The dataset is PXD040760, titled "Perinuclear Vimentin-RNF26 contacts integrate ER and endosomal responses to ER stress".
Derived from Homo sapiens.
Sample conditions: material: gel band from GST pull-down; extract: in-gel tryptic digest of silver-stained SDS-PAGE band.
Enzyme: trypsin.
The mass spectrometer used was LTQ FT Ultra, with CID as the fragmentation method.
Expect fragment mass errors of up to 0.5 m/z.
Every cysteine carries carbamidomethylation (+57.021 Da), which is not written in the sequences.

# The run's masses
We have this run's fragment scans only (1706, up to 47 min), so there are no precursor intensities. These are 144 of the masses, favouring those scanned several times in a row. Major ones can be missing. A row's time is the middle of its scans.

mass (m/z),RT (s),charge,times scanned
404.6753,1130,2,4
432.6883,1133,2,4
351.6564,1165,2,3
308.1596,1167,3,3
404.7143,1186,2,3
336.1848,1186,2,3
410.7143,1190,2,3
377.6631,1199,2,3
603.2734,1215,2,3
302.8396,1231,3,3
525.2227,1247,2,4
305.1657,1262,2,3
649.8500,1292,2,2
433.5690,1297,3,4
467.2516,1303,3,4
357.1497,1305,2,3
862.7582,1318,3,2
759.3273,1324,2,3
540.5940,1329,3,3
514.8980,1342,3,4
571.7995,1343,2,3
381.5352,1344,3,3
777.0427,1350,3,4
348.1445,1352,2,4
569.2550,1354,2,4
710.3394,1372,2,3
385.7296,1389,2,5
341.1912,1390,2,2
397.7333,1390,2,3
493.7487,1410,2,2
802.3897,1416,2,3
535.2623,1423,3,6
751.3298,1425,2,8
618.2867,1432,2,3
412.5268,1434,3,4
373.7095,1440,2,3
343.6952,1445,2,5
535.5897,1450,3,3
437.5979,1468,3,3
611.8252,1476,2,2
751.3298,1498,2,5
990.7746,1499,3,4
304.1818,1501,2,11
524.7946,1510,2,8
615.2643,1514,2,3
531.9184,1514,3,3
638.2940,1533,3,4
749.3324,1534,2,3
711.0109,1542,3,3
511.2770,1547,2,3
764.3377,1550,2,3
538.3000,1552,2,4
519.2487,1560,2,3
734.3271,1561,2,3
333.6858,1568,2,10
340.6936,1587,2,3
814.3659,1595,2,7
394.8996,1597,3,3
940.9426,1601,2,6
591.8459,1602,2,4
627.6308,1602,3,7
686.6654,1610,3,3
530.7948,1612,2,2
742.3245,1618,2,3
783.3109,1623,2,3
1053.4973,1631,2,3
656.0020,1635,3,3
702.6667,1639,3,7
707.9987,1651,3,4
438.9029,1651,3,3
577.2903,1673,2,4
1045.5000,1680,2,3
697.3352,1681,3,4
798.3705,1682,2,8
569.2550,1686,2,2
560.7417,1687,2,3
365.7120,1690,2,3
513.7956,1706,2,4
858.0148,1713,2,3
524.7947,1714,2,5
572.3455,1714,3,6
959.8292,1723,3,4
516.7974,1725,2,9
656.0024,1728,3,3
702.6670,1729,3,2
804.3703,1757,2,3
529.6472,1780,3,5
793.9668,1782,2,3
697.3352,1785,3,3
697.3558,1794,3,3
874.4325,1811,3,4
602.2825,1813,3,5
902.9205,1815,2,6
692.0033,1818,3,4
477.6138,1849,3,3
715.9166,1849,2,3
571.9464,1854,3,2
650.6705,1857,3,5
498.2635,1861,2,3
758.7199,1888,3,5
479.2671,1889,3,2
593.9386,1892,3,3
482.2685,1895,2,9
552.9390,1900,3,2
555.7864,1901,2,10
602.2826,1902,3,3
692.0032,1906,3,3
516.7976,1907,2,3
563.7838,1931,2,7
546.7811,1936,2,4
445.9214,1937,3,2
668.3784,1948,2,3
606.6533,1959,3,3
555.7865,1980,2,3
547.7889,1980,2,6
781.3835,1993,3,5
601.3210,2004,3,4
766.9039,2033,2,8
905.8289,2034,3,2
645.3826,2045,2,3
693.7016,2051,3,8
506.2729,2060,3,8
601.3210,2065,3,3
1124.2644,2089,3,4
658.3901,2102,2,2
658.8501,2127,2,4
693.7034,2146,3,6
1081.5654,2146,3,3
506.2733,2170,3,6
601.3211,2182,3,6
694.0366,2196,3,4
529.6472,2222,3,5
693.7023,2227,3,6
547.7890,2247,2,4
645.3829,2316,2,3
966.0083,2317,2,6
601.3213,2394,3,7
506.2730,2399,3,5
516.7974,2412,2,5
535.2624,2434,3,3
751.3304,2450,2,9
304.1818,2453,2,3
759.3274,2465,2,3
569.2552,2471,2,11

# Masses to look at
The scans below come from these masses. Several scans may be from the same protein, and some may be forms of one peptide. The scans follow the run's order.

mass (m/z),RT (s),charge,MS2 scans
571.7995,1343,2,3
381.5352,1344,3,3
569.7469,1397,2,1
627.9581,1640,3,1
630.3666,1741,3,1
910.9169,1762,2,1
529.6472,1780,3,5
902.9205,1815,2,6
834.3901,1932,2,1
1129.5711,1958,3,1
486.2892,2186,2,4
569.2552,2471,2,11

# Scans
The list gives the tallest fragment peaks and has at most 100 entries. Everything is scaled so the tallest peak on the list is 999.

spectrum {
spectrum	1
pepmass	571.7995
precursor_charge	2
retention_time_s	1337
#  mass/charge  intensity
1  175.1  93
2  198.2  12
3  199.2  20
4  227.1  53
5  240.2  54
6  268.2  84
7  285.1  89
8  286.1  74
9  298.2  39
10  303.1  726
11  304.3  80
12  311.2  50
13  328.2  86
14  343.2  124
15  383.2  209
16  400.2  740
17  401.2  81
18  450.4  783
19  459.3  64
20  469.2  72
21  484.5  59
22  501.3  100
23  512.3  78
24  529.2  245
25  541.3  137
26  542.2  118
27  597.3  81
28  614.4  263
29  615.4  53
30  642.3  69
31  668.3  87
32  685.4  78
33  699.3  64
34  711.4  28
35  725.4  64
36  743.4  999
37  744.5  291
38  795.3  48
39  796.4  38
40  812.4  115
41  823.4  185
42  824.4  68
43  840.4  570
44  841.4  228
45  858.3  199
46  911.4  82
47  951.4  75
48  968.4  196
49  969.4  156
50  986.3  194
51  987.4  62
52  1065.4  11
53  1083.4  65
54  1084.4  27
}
Annotated peaks: {"y1+": 175.1, "y3+": 303.1, "y5+": 529.2, "y6+": 642.3, "y7+": 743.4, "y8+": 858.3, "y9+": 986.3, "b2+": 285.1, "b3+": 400.2, "b4+": 501.3, "b5+": 614.4, "b6+": 711.4, "b7+": 840.4, "b8+": 911.4, "b9+": 968.4, "y5-NH3+": 512.3, "y7-H2O+": 725.4, "b2-NH3+": 268.2, "b3-NH3+": 383.2, "b5-NH3+": 597.3, "b7-NH3+": 823.4, "b9-NH3+": 951.4, "a7+": 812.4, "b3+ isotope": 401.2, "b5+ isotope": 615.4, "y7+ isotope": 744.5, "b7-NH3+ isotope": 824.4, "y9+ isotope": 987.4}
Suggested sequence: RQDTLPEAGR
Posterior probability: 0.99
Runners-up: none
From: E3 ubiquitin-protein ligase RNF26 (RNF26, Q9BY78)

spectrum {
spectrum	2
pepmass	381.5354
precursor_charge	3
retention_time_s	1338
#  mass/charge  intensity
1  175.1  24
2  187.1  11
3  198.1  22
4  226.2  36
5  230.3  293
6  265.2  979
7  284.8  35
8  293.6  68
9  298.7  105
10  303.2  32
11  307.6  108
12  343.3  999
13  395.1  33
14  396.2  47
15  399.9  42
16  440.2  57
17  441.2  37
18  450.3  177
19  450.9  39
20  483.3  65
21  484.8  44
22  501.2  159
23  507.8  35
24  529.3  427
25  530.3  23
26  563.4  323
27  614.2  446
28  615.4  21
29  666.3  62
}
Same neutral mass as scan 1, in a different charge state and at about the same time. Recurring here: that scan's b4+, b5+, y1+, y3+ and y5+.
Annotated peaks: {"y1+": 175.1, "y3+": 303.2, "y5+": 529.3, "y5++": 265.2, "b4+": 501.2, "b5+": 614.2, "b5++": 307.6, "b4-H2O+": 483.3, "b5-H2O++": 298.7, "y5+ isotope": 530.3, "b5+ isotope": 615.4}
Suggested sequence: RQDTLPEAGR
Posterior probability: 0.99
Runners-up: none
From: E3 ubiquitin-protein ligase RNF26 (RNF26, Q9BY78)

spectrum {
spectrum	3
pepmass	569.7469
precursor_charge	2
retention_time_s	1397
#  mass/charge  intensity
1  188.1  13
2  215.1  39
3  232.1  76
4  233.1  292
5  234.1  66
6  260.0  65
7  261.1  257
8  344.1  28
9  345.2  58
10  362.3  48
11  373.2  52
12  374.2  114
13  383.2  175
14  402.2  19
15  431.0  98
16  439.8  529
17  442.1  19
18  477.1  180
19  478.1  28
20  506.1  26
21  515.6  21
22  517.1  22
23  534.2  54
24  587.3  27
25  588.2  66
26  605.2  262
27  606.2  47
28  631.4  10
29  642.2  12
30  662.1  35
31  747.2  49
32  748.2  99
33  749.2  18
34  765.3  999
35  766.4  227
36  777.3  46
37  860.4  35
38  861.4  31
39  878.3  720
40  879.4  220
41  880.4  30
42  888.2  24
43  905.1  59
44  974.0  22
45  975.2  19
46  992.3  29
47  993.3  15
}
Annotated peaks: none made
Suggested sequence: unidentified

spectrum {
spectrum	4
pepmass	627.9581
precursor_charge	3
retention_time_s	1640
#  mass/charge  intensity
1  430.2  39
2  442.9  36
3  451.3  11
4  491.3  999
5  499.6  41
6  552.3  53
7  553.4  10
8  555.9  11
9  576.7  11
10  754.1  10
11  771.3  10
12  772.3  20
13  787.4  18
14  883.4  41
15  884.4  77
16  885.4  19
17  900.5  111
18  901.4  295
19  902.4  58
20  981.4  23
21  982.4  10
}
Annotated peaks: {"y3+": 430.2, "y7+": 787.4, "y8+": 884.4, "y8++": 442.9, "y9++": 491.3, "b6+": 772.3, "b7+": 901.4, "b8++": 499.6, "b7-H2O+": 883.4, "y8+ isotope": 885.4, "b7+ isotope": 902.4}
Suggested sequence: ERLN[Deamidated]EEEPPGGQDPWK
Posterior probability: 0.80
Runners-up: anything else 0.20
From: E3 ubiquitin-protein ligase RNF26 (RNF26, Q9BY78), if the peptide is right

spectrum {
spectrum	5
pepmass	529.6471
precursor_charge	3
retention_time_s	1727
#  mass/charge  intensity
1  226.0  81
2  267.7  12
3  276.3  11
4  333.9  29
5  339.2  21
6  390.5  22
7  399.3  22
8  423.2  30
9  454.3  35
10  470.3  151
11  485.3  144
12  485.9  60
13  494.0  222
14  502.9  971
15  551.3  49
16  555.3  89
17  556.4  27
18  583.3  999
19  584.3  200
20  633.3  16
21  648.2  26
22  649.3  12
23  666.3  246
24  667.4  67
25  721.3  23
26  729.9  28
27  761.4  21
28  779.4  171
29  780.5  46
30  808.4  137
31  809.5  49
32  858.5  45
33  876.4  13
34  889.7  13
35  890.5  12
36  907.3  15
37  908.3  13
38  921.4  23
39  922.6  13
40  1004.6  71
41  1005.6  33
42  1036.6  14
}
Annotated peaks: {"y3+": 423.2, "y4+": 551.3, "y5+": 666.3, "y5++": 333.9, "y6+": 779.4, "y7++": 454.3, "y8+": 1004.6, "y8++": 502.9, "b3+": 399.3, "b4+": 470.3, "b5+": 583.3, "b7+": 808.4, "b8+": 921.4, "b9+": 1036.6, "b12++": 721.3, "y5-H2O+": 648.2, "y6-H2O+": 761.4, "y8-H2O++": 494.0, "a5+": 555.3, "b5+ isotope": 584.3, "y5-H2O+ isotope": 649.3, "y5+ isotope": 667.4, "y6+ isotope": 780.5, "b7+ isotope": 809.5, "b8+ isotope": 922.6, "y8+ isotope": 1005.6}
Suggested sequence: RIEAIPQIDKYLK
Posterior probability: 0.99
Runners-up: none
From: Glutathione S-transferase class-mu 26 kDa isozyme (P08515, Schistosoma japonicum)

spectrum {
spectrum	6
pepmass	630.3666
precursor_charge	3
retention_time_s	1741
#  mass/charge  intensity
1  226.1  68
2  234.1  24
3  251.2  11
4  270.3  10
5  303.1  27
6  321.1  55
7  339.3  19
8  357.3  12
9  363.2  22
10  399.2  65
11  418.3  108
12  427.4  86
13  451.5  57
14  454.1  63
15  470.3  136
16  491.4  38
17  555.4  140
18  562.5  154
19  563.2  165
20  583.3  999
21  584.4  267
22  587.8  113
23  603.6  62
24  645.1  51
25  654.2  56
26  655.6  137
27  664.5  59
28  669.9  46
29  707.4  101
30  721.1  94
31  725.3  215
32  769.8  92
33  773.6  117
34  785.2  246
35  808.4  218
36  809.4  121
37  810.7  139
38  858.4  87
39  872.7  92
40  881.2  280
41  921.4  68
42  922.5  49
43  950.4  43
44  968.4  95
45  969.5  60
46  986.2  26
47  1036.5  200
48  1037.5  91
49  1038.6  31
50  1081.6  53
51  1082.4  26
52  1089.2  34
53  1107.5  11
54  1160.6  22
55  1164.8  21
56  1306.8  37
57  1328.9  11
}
Relative to scan 5, this peptide measures about 302.16 Da heavier. Shared peaks include scan 5's b3+, b4+, b5+, b7+, b8+, b9+ and b12++. Moved by the same mass: that scan's y3+ to 725.3 (y6+ here), y5+ to 968.4 (y8+ here), y6+ to 1081.6 (y9+ here).
Annotated peaks: {"y2+": 234.1, "y3+": 321.1, "y6+": 725.3, "y6++": 363.2, "y7++": 427.4, "y8+": 968.4, "y9+": 1081.6, "y14++": 810.7, "b3+": 399.2, "b4+": 470.3, "b5+": 583.3, "b7+": 808.4, "b8+": 921.4, "b9+": 1036.5, "b11++": 664.5, "b12++": 721.1, "b13++": 785.2, "y3-H2O+": 303.1, "y6-H2O+": 707.4, "y8-H2O+": 950.4, "y15-NH3++ or y15-H2O++": 858.4, "b5+ isotope": 584.4, "b7+ isotope": 809.4, "b8+ isotope": 922.5, "y8+ isotope": 969.5, "b9+ isotope": 1037.5, "y9+ isotope": 1082.4}
Suggested sequence: RIEAIPQIDKYLKSSK
Posterior probability: 0.99
Runners-up: none
From: Glutathione S-transferase class-mu 26 kDa isozyme (P08515, Schistosoma japonicum)

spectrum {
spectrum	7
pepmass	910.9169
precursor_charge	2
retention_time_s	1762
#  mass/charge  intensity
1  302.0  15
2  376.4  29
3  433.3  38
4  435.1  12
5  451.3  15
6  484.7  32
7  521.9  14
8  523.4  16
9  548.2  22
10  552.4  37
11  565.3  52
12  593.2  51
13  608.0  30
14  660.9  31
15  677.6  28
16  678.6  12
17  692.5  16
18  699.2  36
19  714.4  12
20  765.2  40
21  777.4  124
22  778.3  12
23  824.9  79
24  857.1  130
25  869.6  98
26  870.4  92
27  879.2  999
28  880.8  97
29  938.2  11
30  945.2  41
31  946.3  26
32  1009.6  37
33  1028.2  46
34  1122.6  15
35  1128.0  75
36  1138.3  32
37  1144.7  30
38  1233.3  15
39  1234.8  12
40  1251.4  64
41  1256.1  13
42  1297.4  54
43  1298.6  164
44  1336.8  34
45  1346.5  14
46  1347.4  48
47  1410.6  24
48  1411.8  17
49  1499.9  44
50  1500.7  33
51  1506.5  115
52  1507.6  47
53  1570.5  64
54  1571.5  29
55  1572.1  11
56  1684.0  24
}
Annotated peaks: {"y4+": 548.2, "y5+": 677.6, "y8+": 1009.6, "y10+": 1297.4, "y11+": 1410.6, "y12+": 1570.5, "b9+": 1144.7, "y5+ isotope": 678.6, "y12+ isotope": 1571.5}
Suggested sequence: HLCLCQACTEILM[Oxidation]R
Posterior probability: 0.90
Runners-up: none
From: E3 ubiquitin-protein ligase RNF26 (RNF26, Q9BY78)

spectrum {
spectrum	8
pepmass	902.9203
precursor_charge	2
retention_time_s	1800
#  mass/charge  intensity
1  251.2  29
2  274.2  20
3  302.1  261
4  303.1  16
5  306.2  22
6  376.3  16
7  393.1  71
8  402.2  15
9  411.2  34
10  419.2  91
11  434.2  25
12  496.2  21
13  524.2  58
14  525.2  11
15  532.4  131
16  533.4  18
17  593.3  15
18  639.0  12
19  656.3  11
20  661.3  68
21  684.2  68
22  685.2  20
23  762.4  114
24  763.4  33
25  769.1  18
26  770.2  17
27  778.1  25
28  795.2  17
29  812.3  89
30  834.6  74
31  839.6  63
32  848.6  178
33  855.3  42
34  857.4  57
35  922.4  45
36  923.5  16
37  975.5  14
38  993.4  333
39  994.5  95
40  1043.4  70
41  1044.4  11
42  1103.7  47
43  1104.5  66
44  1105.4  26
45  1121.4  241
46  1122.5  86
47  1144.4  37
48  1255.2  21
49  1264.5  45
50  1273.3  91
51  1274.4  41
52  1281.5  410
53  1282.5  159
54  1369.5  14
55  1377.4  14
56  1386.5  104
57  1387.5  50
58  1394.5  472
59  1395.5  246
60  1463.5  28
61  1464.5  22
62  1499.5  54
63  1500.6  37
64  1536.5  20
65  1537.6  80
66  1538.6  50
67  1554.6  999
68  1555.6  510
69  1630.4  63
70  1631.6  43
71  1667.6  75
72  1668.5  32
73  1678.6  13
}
Compared with scan 7, the neutral mass is about 15.99 Da lighter. Shared peaks include that scan's b9+. Moved by the same mass: scan 7's y4+ to 532.4, y5+ to 661.3, y8+ to 993.4, y10+ to 1281.5, y11+ to 1394.5.
Annotated peaks: {"y2+": 306.2, "y3+": 419.2, "y4+": 532.4, "y5+": 661.3, "y6+": 762.4, "y7+": 922.4, "y8+": 993.4, "y9+": 1121.4, "y10+": 1281.5, "y11+": 1394.5, "y12+": 1554.6, "y13+": 1667.6, "b2+": 251.2, "b3+": 411.2, "b4+": 524.2, "b5+": 684.2, "b6+": 812.3, "b8+": 1043.4, "b9+": 1144.4, "b10+": 1273.3, "b11+": 1386.5, "y8-H2O+": 975.5, "y9-NH3+": 1104.5, "y10-NH3+": 1264.5, "y12-NH3+": 1537.6, "b3-H2O+": 393.1, "b11-NH3+": 1369.5, "a4+": 496.2, "a7+": 855.3, "b4+ isotope": 525.2, "y4+ isotope": 533.4, "b5+ isotope": 685.2, "y6+ isotope": 763.4, "y7+ isotope": 923.5, "y8+ isotope": 994.5, "b8+ isotope": 1044.4, "y9-NH3+ isotope": 1105.4, "y9+ isotope": 1122.5, "b10+ isotope": 1274.4, "y10+ isotope": 1282.5, "b11+ isotope": 1387.5, "y11+ isotope": 1395.5, "y12-NH3+ isotope": 1538.6, "y12+ isotope": 1555.6, "y13+ isotope": 1668.5}
Suggested sequence: HLCLCQACTEILMR
Posterior probability: 0.99
Runners-up: none
From: E3 ubiquitin-protein ligase RNF26 (RNF26, Q9BY78)

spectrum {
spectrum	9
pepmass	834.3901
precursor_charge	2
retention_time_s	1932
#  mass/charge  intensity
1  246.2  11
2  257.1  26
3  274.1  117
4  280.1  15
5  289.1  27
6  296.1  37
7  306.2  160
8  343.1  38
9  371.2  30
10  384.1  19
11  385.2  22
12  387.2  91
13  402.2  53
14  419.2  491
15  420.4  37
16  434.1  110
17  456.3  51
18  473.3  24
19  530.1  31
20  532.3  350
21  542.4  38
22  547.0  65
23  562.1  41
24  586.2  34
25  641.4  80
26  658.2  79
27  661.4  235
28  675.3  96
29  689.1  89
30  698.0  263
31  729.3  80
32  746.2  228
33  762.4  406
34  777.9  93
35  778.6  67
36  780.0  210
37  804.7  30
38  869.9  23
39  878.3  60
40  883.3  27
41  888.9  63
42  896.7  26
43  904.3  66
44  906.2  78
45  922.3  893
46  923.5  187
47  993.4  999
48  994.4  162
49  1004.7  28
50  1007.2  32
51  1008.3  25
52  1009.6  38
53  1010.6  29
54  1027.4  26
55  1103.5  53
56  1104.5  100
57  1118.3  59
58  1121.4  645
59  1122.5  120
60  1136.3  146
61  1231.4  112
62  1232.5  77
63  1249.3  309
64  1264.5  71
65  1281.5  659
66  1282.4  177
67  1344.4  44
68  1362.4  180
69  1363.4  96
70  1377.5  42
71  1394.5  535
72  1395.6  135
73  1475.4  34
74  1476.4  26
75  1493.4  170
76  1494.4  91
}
Compared with scan 8, this peptide measures about 137.06 Da lighter. Recurring here: that scan's y4+, y5+, y6+, y7+, y8+, y9+, y10+ and y11+. Shifted by that mass: scan 8's b3+ to 274.1 (b2+ here), b4+ to 387.2 (b3+ here), b5+ to 547.0 (b4+ here), b6+ to 675.3 (b5+ here), b8+ to 906.2 (b7+ here).
Annotated peaks: {"y2+": 306.2, "y3+": 419.2, "y4+": 532.3, "y5+": 661.4, "y6+": 762.4, "y7+": 922.3, "y8+": 993.4, "y9+": 1121.4, "y10+": 1281.5, "y10++": 641.4, "y11+": 1394.5, "y11++": 698.0, "y12++": 777.9, "b2+": 274.1, "b3+": 387.2, "b4+": 547.0, "b5+": 675.3, "b6+": 746.2, "b7+": 906.2, "b8+": 1007.2, "b9+": 1136.3, "b10+": 1249.3, "b11+": 1362.4, "b12+": 1493.4, "y2-NH3+": 289.1, "y3-NH3+": 402.2, "y7-H2O+": 904.3, "y9-H2O+": 1103.5, "y9-NH3+": 1104.5, "y10-NH3+": 1264.5, "y11-NH3+": 1377.5, "b5-NH3+": 658.2, "b6-NH3+": 729.3, "b9-H2O+": 1118.3, "b10-H2O+": 1231.4, "b11-H2O+": 1344.4, "b12-H2O+": 1475.4, "a2+": 246.2, "a7+": 878.3, "y3+ isotope": 420.4, "y7+ isotope": 923.5, "y8+ isotope": 994.4, "b8+ isotope": 1008.3, "y9+ isotope": 1122.5, "y10+ isotope": 1282.4, "b11+ isotope": 1363.4, "y11+ isotope": 1395.6, "b12+ isotope": 1494.4}
Suggested sequence: LCLCQACTEILMR
Posterior probability: 0.99
Runners-up: none
From: E3 ubiquitin-protein ligase RNF26 (RNF26, Q9BY78)

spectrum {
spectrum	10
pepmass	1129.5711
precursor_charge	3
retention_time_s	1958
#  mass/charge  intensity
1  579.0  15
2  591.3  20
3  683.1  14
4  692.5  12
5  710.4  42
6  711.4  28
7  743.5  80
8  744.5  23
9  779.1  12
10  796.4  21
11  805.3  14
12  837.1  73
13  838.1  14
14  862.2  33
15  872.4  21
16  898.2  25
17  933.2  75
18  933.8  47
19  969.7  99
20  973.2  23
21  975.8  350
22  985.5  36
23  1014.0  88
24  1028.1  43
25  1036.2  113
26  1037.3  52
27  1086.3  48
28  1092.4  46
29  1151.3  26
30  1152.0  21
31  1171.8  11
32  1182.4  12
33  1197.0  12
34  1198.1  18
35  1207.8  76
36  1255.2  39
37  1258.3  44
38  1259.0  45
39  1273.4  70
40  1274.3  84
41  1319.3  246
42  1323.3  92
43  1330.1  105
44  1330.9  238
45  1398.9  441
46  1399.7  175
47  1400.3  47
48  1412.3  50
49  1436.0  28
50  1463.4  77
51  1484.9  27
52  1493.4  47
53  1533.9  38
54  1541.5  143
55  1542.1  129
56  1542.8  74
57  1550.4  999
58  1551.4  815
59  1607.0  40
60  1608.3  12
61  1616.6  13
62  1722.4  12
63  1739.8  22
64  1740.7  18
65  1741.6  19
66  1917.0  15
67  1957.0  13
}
Annotated peaks: {"y7+": 743.5, "y8+": 872.4, "y9+": 985.5, "y15++": 837.1, "y21++": 1151.3, "y22++": 1207.8, "y23++": 1273.4, "y24++": 1330.1, "y25++": 1398.9, "y26+++": 975.8, "b5+": 591.3, "b18++": 1036.2, "b22++": 1258.3, "b28++": 1550.4, "b29++": 1607.0, "y26-H2O+++": 969.7, "b6-H2O+": 710.4, "b28-H2O++": 1541.5, "b28-NH3++": 1542.1, "y18++ or y27+++": 1014.0, "y7+ isotope": 744.5}
Suggested sequence: YIADKHNMLGGCPKERAEISMLEGAVLDIR
Posterior probability: 0.99
Runners-up: none
From: Glutathione S-transferase class-mu 26 kDa isozyme (P08515, Schistosoma japonicum)

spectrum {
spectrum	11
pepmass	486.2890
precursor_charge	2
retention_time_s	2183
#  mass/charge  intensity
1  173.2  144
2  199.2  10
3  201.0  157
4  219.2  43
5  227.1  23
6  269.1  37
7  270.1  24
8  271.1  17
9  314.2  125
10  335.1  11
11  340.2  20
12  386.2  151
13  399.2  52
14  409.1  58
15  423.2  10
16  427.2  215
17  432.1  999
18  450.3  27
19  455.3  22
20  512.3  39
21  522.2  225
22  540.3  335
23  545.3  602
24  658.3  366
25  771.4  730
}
Annotated peaks: {"y2+": 335.1, "y3+": 432.1, "y4+": 545.3, "y5+": 658.3, "y6+": 771.4, "y6++": 386.2, "b2+": 201.0, "b3+": 314.2, "b4+": 427.2, "b5+": 540.3, "b4-H2O+": 409.1, "b5-H2O+": 522.2, "a2+": 173.2, "a5+": 512.3}
Suggested sequence: TVLLLPCR
Posterior probability: 0.99
Runners-up: none
From: E3 ubiquitin-protein ligase RNF26 (RNF26, Q9BY78)

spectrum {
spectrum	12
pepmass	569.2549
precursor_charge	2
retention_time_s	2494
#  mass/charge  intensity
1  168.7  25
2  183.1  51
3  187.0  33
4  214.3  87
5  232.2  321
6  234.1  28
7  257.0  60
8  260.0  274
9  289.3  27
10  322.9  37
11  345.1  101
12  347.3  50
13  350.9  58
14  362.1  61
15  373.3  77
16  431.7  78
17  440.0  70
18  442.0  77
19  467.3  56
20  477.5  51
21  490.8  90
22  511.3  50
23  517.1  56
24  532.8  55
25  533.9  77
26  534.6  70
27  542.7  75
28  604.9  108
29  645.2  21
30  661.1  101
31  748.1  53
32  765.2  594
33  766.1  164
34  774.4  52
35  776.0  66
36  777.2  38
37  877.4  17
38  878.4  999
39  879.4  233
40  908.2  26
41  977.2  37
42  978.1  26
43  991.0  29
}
Annotated peaks: {"y2+": 234.1, "y3+": 362.1, "y5+": 604.9, "y6+": 765.2, "y7+": 878.4, "y8+": 977.2, "b2+": 260.0, "b5+": 661.1, "a2+": 232.2, "a3+": 345.1, "y6+ isotope": 766.1, "y7+ isotope": 879.4, "y8+ isotope": 978.1}
Suggested sequence: CVICQDQSK
Posterior probability: 0.99
Runners-up: none
From: E3 ubiquitin-protein ligase RNF26 (RNF26, Q9BY78)

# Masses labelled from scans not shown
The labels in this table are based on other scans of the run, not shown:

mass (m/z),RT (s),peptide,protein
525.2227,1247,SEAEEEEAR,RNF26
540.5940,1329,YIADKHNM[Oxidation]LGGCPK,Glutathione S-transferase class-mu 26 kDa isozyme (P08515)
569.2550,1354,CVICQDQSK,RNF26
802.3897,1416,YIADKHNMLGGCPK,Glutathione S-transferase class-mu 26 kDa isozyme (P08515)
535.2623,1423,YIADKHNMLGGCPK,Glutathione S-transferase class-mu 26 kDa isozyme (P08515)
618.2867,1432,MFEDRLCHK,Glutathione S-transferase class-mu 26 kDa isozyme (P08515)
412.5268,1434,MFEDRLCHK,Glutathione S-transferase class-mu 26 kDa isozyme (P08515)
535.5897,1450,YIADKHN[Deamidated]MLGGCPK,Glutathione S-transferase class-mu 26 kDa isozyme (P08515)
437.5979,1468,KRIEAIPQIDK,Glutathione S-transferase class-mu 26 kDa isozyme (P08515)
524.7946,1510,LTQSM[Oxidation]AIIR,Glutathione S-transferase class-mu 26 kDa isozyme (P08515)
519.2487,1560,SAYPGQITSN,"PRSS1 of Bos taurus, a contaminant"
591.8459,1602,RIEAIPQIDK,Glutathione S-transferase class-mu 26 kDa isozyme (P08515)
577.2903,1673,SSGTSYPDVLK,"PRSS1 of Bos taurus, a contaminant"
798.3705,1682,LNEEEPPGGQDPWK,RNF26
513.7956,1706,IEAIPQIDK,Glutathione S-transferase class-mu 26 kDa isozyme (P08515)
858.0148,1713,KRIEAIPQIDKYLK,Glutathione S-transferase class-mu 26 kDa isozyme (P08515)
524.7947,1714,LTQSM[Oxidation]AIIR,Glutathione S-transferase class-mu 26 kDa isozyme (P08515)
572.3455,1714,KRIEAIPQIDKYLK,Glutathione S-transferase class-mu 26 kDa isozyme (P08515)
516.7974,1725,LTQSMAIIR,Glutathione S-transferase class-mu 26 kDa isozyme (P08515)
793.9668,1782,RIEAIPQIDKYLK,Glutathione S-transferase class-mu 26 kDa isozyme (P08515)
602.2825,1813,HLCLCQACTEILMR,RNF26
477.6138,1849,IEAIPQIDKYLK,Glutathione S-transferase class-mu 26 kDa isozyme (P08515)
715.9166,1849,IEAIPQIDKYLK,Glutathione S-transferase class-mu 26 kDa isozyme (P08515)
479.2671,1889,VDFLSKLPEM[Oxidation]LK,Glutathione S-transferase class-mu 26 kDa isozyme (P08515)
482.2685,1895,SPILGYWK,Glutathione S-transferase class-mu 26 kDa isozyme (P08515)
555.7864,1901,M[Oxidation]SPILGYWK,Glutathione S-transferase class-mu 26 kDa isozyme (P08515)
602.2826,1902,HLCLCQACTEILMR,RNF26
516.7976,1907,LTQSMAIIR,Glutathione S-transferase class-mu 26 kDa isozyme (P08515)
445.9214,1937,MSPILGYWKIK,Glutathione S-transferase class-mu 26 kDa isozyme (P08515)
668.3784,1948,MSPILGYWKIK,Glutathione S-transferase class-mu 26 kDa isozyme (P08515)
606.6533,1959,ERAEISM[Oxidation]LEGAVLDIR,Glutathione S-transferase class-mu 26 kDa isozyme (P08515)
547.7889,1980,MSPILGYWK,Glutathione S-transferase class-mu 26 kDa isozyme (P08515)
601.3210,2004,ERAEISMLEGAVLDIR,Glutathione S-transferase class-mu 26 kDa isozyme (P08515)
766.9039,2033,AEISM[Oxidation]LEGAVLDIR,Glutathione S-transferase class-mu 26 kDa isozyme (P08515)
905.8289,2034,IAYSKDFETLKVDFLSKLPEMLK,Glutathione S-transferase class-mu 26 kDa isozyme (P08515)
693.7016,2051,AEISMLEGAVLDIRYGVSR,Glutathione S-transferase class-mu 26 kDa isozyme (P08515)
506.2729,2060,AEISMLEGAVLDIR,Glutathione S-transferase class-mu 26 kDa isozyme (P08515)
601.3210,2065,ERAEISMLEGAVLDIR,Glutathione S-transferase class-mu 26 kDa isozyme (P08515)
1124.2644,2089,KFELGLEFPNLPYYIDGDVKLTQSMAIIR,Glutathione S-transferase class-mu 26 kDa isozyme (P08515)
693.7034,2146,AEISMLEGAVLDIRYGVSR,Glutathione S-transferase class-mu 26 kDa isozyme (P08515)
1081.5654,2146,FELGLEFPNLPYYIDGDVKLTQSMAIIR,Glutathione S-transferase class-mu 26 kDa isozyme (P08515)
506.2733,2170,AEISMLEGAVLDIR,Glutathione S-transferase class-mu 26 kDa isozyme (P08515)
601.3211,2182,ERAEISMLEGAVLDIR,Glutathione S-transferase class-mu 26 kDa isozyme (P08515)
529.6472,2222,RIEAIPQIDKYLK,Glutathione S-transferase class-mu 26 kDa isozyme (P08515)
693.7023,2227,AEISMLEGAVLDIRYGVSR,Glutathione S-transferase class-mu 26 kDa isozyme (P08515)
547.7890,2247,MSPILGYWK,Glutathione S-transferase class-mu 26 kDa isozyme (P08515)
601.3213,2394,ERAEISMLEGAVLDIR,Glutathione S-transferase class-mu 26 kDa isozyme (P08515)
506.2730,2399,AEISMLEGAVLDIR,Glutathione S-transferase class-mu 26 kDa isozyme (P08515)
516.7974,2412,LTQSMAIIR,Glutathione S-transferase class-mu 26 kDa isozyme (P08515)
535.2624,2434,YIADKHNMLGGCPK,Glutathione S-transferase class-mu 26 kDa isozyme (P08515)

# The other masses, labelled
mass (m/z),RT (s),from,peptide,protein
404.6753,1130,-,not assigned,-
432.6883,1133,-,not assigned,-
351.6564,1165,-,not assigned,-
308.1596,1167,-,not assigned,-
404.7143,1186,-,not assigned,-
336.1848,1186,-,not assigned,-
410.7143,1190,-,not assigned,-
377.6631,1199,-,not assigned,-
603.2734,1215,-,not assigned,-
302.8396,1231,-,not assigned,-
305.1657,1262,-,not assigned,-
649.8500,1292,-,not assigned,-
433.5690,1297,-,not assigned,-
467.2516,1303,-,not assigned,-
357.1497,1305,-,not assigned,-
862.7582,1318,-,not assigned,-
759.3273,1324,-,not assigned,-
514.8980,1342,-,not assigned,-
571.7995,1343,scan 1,RQDTLPEAGR,RNF26
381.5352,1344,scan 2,RQDTLPEAGR,RNF26
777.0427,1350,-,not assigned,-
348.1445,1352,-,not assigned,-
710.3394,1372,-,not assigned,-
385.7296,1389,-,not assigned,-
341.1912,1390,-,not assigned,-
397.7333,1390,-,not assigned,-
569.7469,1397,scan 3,not assigned,-
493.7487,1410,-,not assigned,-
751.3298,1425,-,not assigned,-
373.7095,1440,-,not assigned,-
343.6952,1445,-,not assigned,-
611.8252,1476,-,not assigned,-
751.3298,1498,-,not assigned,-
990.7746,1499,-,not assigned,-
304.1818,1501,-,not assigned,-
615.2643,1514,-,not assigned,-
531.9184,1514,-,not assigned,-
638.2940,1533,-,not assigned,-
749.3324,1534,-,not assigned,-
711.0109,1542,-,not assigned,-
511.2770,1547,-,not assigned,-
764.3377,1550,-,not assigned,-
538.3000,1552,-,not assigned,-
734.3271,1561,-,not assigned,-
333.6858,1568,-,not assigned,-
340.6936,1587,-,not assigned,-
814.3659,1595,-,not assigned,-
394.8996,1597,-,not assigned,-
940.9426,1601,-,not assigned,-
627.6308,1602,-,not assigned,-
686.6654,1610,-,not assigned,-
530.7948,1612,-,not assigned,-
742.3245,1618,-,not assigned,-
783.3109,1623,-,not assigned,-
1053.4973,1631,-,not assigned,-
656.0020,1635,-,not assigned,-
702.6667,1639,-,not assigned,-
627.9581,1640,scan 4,ERLN[Deamidated]EEEPPGGQDPWK (uncertain),"RNF26, if the peptide is right"
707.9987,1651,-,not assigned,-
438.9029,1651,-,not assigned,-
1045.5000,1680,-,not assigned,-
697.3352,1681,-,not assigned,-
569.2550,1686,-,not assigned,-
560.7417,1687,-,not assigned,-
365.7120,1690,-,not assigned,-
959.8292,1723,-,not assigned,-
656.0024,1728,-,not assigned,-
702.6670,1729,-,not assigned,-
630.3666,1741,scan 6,RIEAIPQIDKYLKSSK,Glutathione S-transferase class-mu 26 kDa isozyme (P08515)
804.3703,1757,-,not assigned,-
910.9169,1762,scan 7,HLCLCQACTEILM[Oxidation]R,RNF26
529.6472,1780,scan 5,RIEAIPQIDKYLK,Glutathione S-transferase class-mu 26 kDa isozyme (P08515)
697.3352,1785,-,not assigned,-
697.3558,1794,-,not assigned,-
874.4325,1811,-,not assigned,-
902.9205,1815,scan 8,HLCLCQACTEILMR,RNF26
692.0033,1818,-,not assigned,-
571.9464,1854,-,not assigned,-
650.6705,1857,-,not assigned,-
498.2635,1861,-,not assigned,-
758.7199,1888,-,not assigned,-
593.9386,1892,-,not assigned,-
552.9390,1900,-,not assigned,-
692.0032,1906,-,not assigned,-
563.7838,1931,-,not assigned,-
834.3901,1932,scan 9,LCLCQACTEILMR,RNF26
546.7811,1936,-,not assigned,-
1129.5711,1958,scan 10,YIADKHNMLGGCPKERAEISMLEGAVLDIR,Glutathione S-transferase class-mu 26 kDa isozyme (P08515)
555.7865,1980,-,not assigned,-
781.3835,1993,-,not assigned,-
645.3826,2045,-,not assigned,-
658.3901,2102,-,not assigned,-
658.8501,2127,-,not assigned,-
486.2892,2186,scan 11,TVLLLPCR,RNF26
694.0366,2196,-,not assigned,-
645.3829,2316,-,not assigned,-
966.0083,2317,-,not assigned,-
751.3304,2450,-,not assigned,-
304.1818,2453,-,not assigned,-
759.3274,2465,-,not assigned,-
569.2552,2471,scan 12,CVICQDQSK,RNF26

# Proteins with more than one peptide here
- Scans 1, 2, 7, 8, 9, 11 and 12: 5 peptides of E3 ubiquitin-protein ligase RNF26 (RNF26, Q9BY78). These scans cover residues 324-333 and 380-410 of its 433 residues. Scan 4 may belong here too.
- Scans 5, 6 and 10: 3 peptides of Glutathione S-transferase class-mu 26 kDa isozyme (P08515, Schistosoma japonicum). These scans cover residues 74-103 and 182-197 of its 218 residues.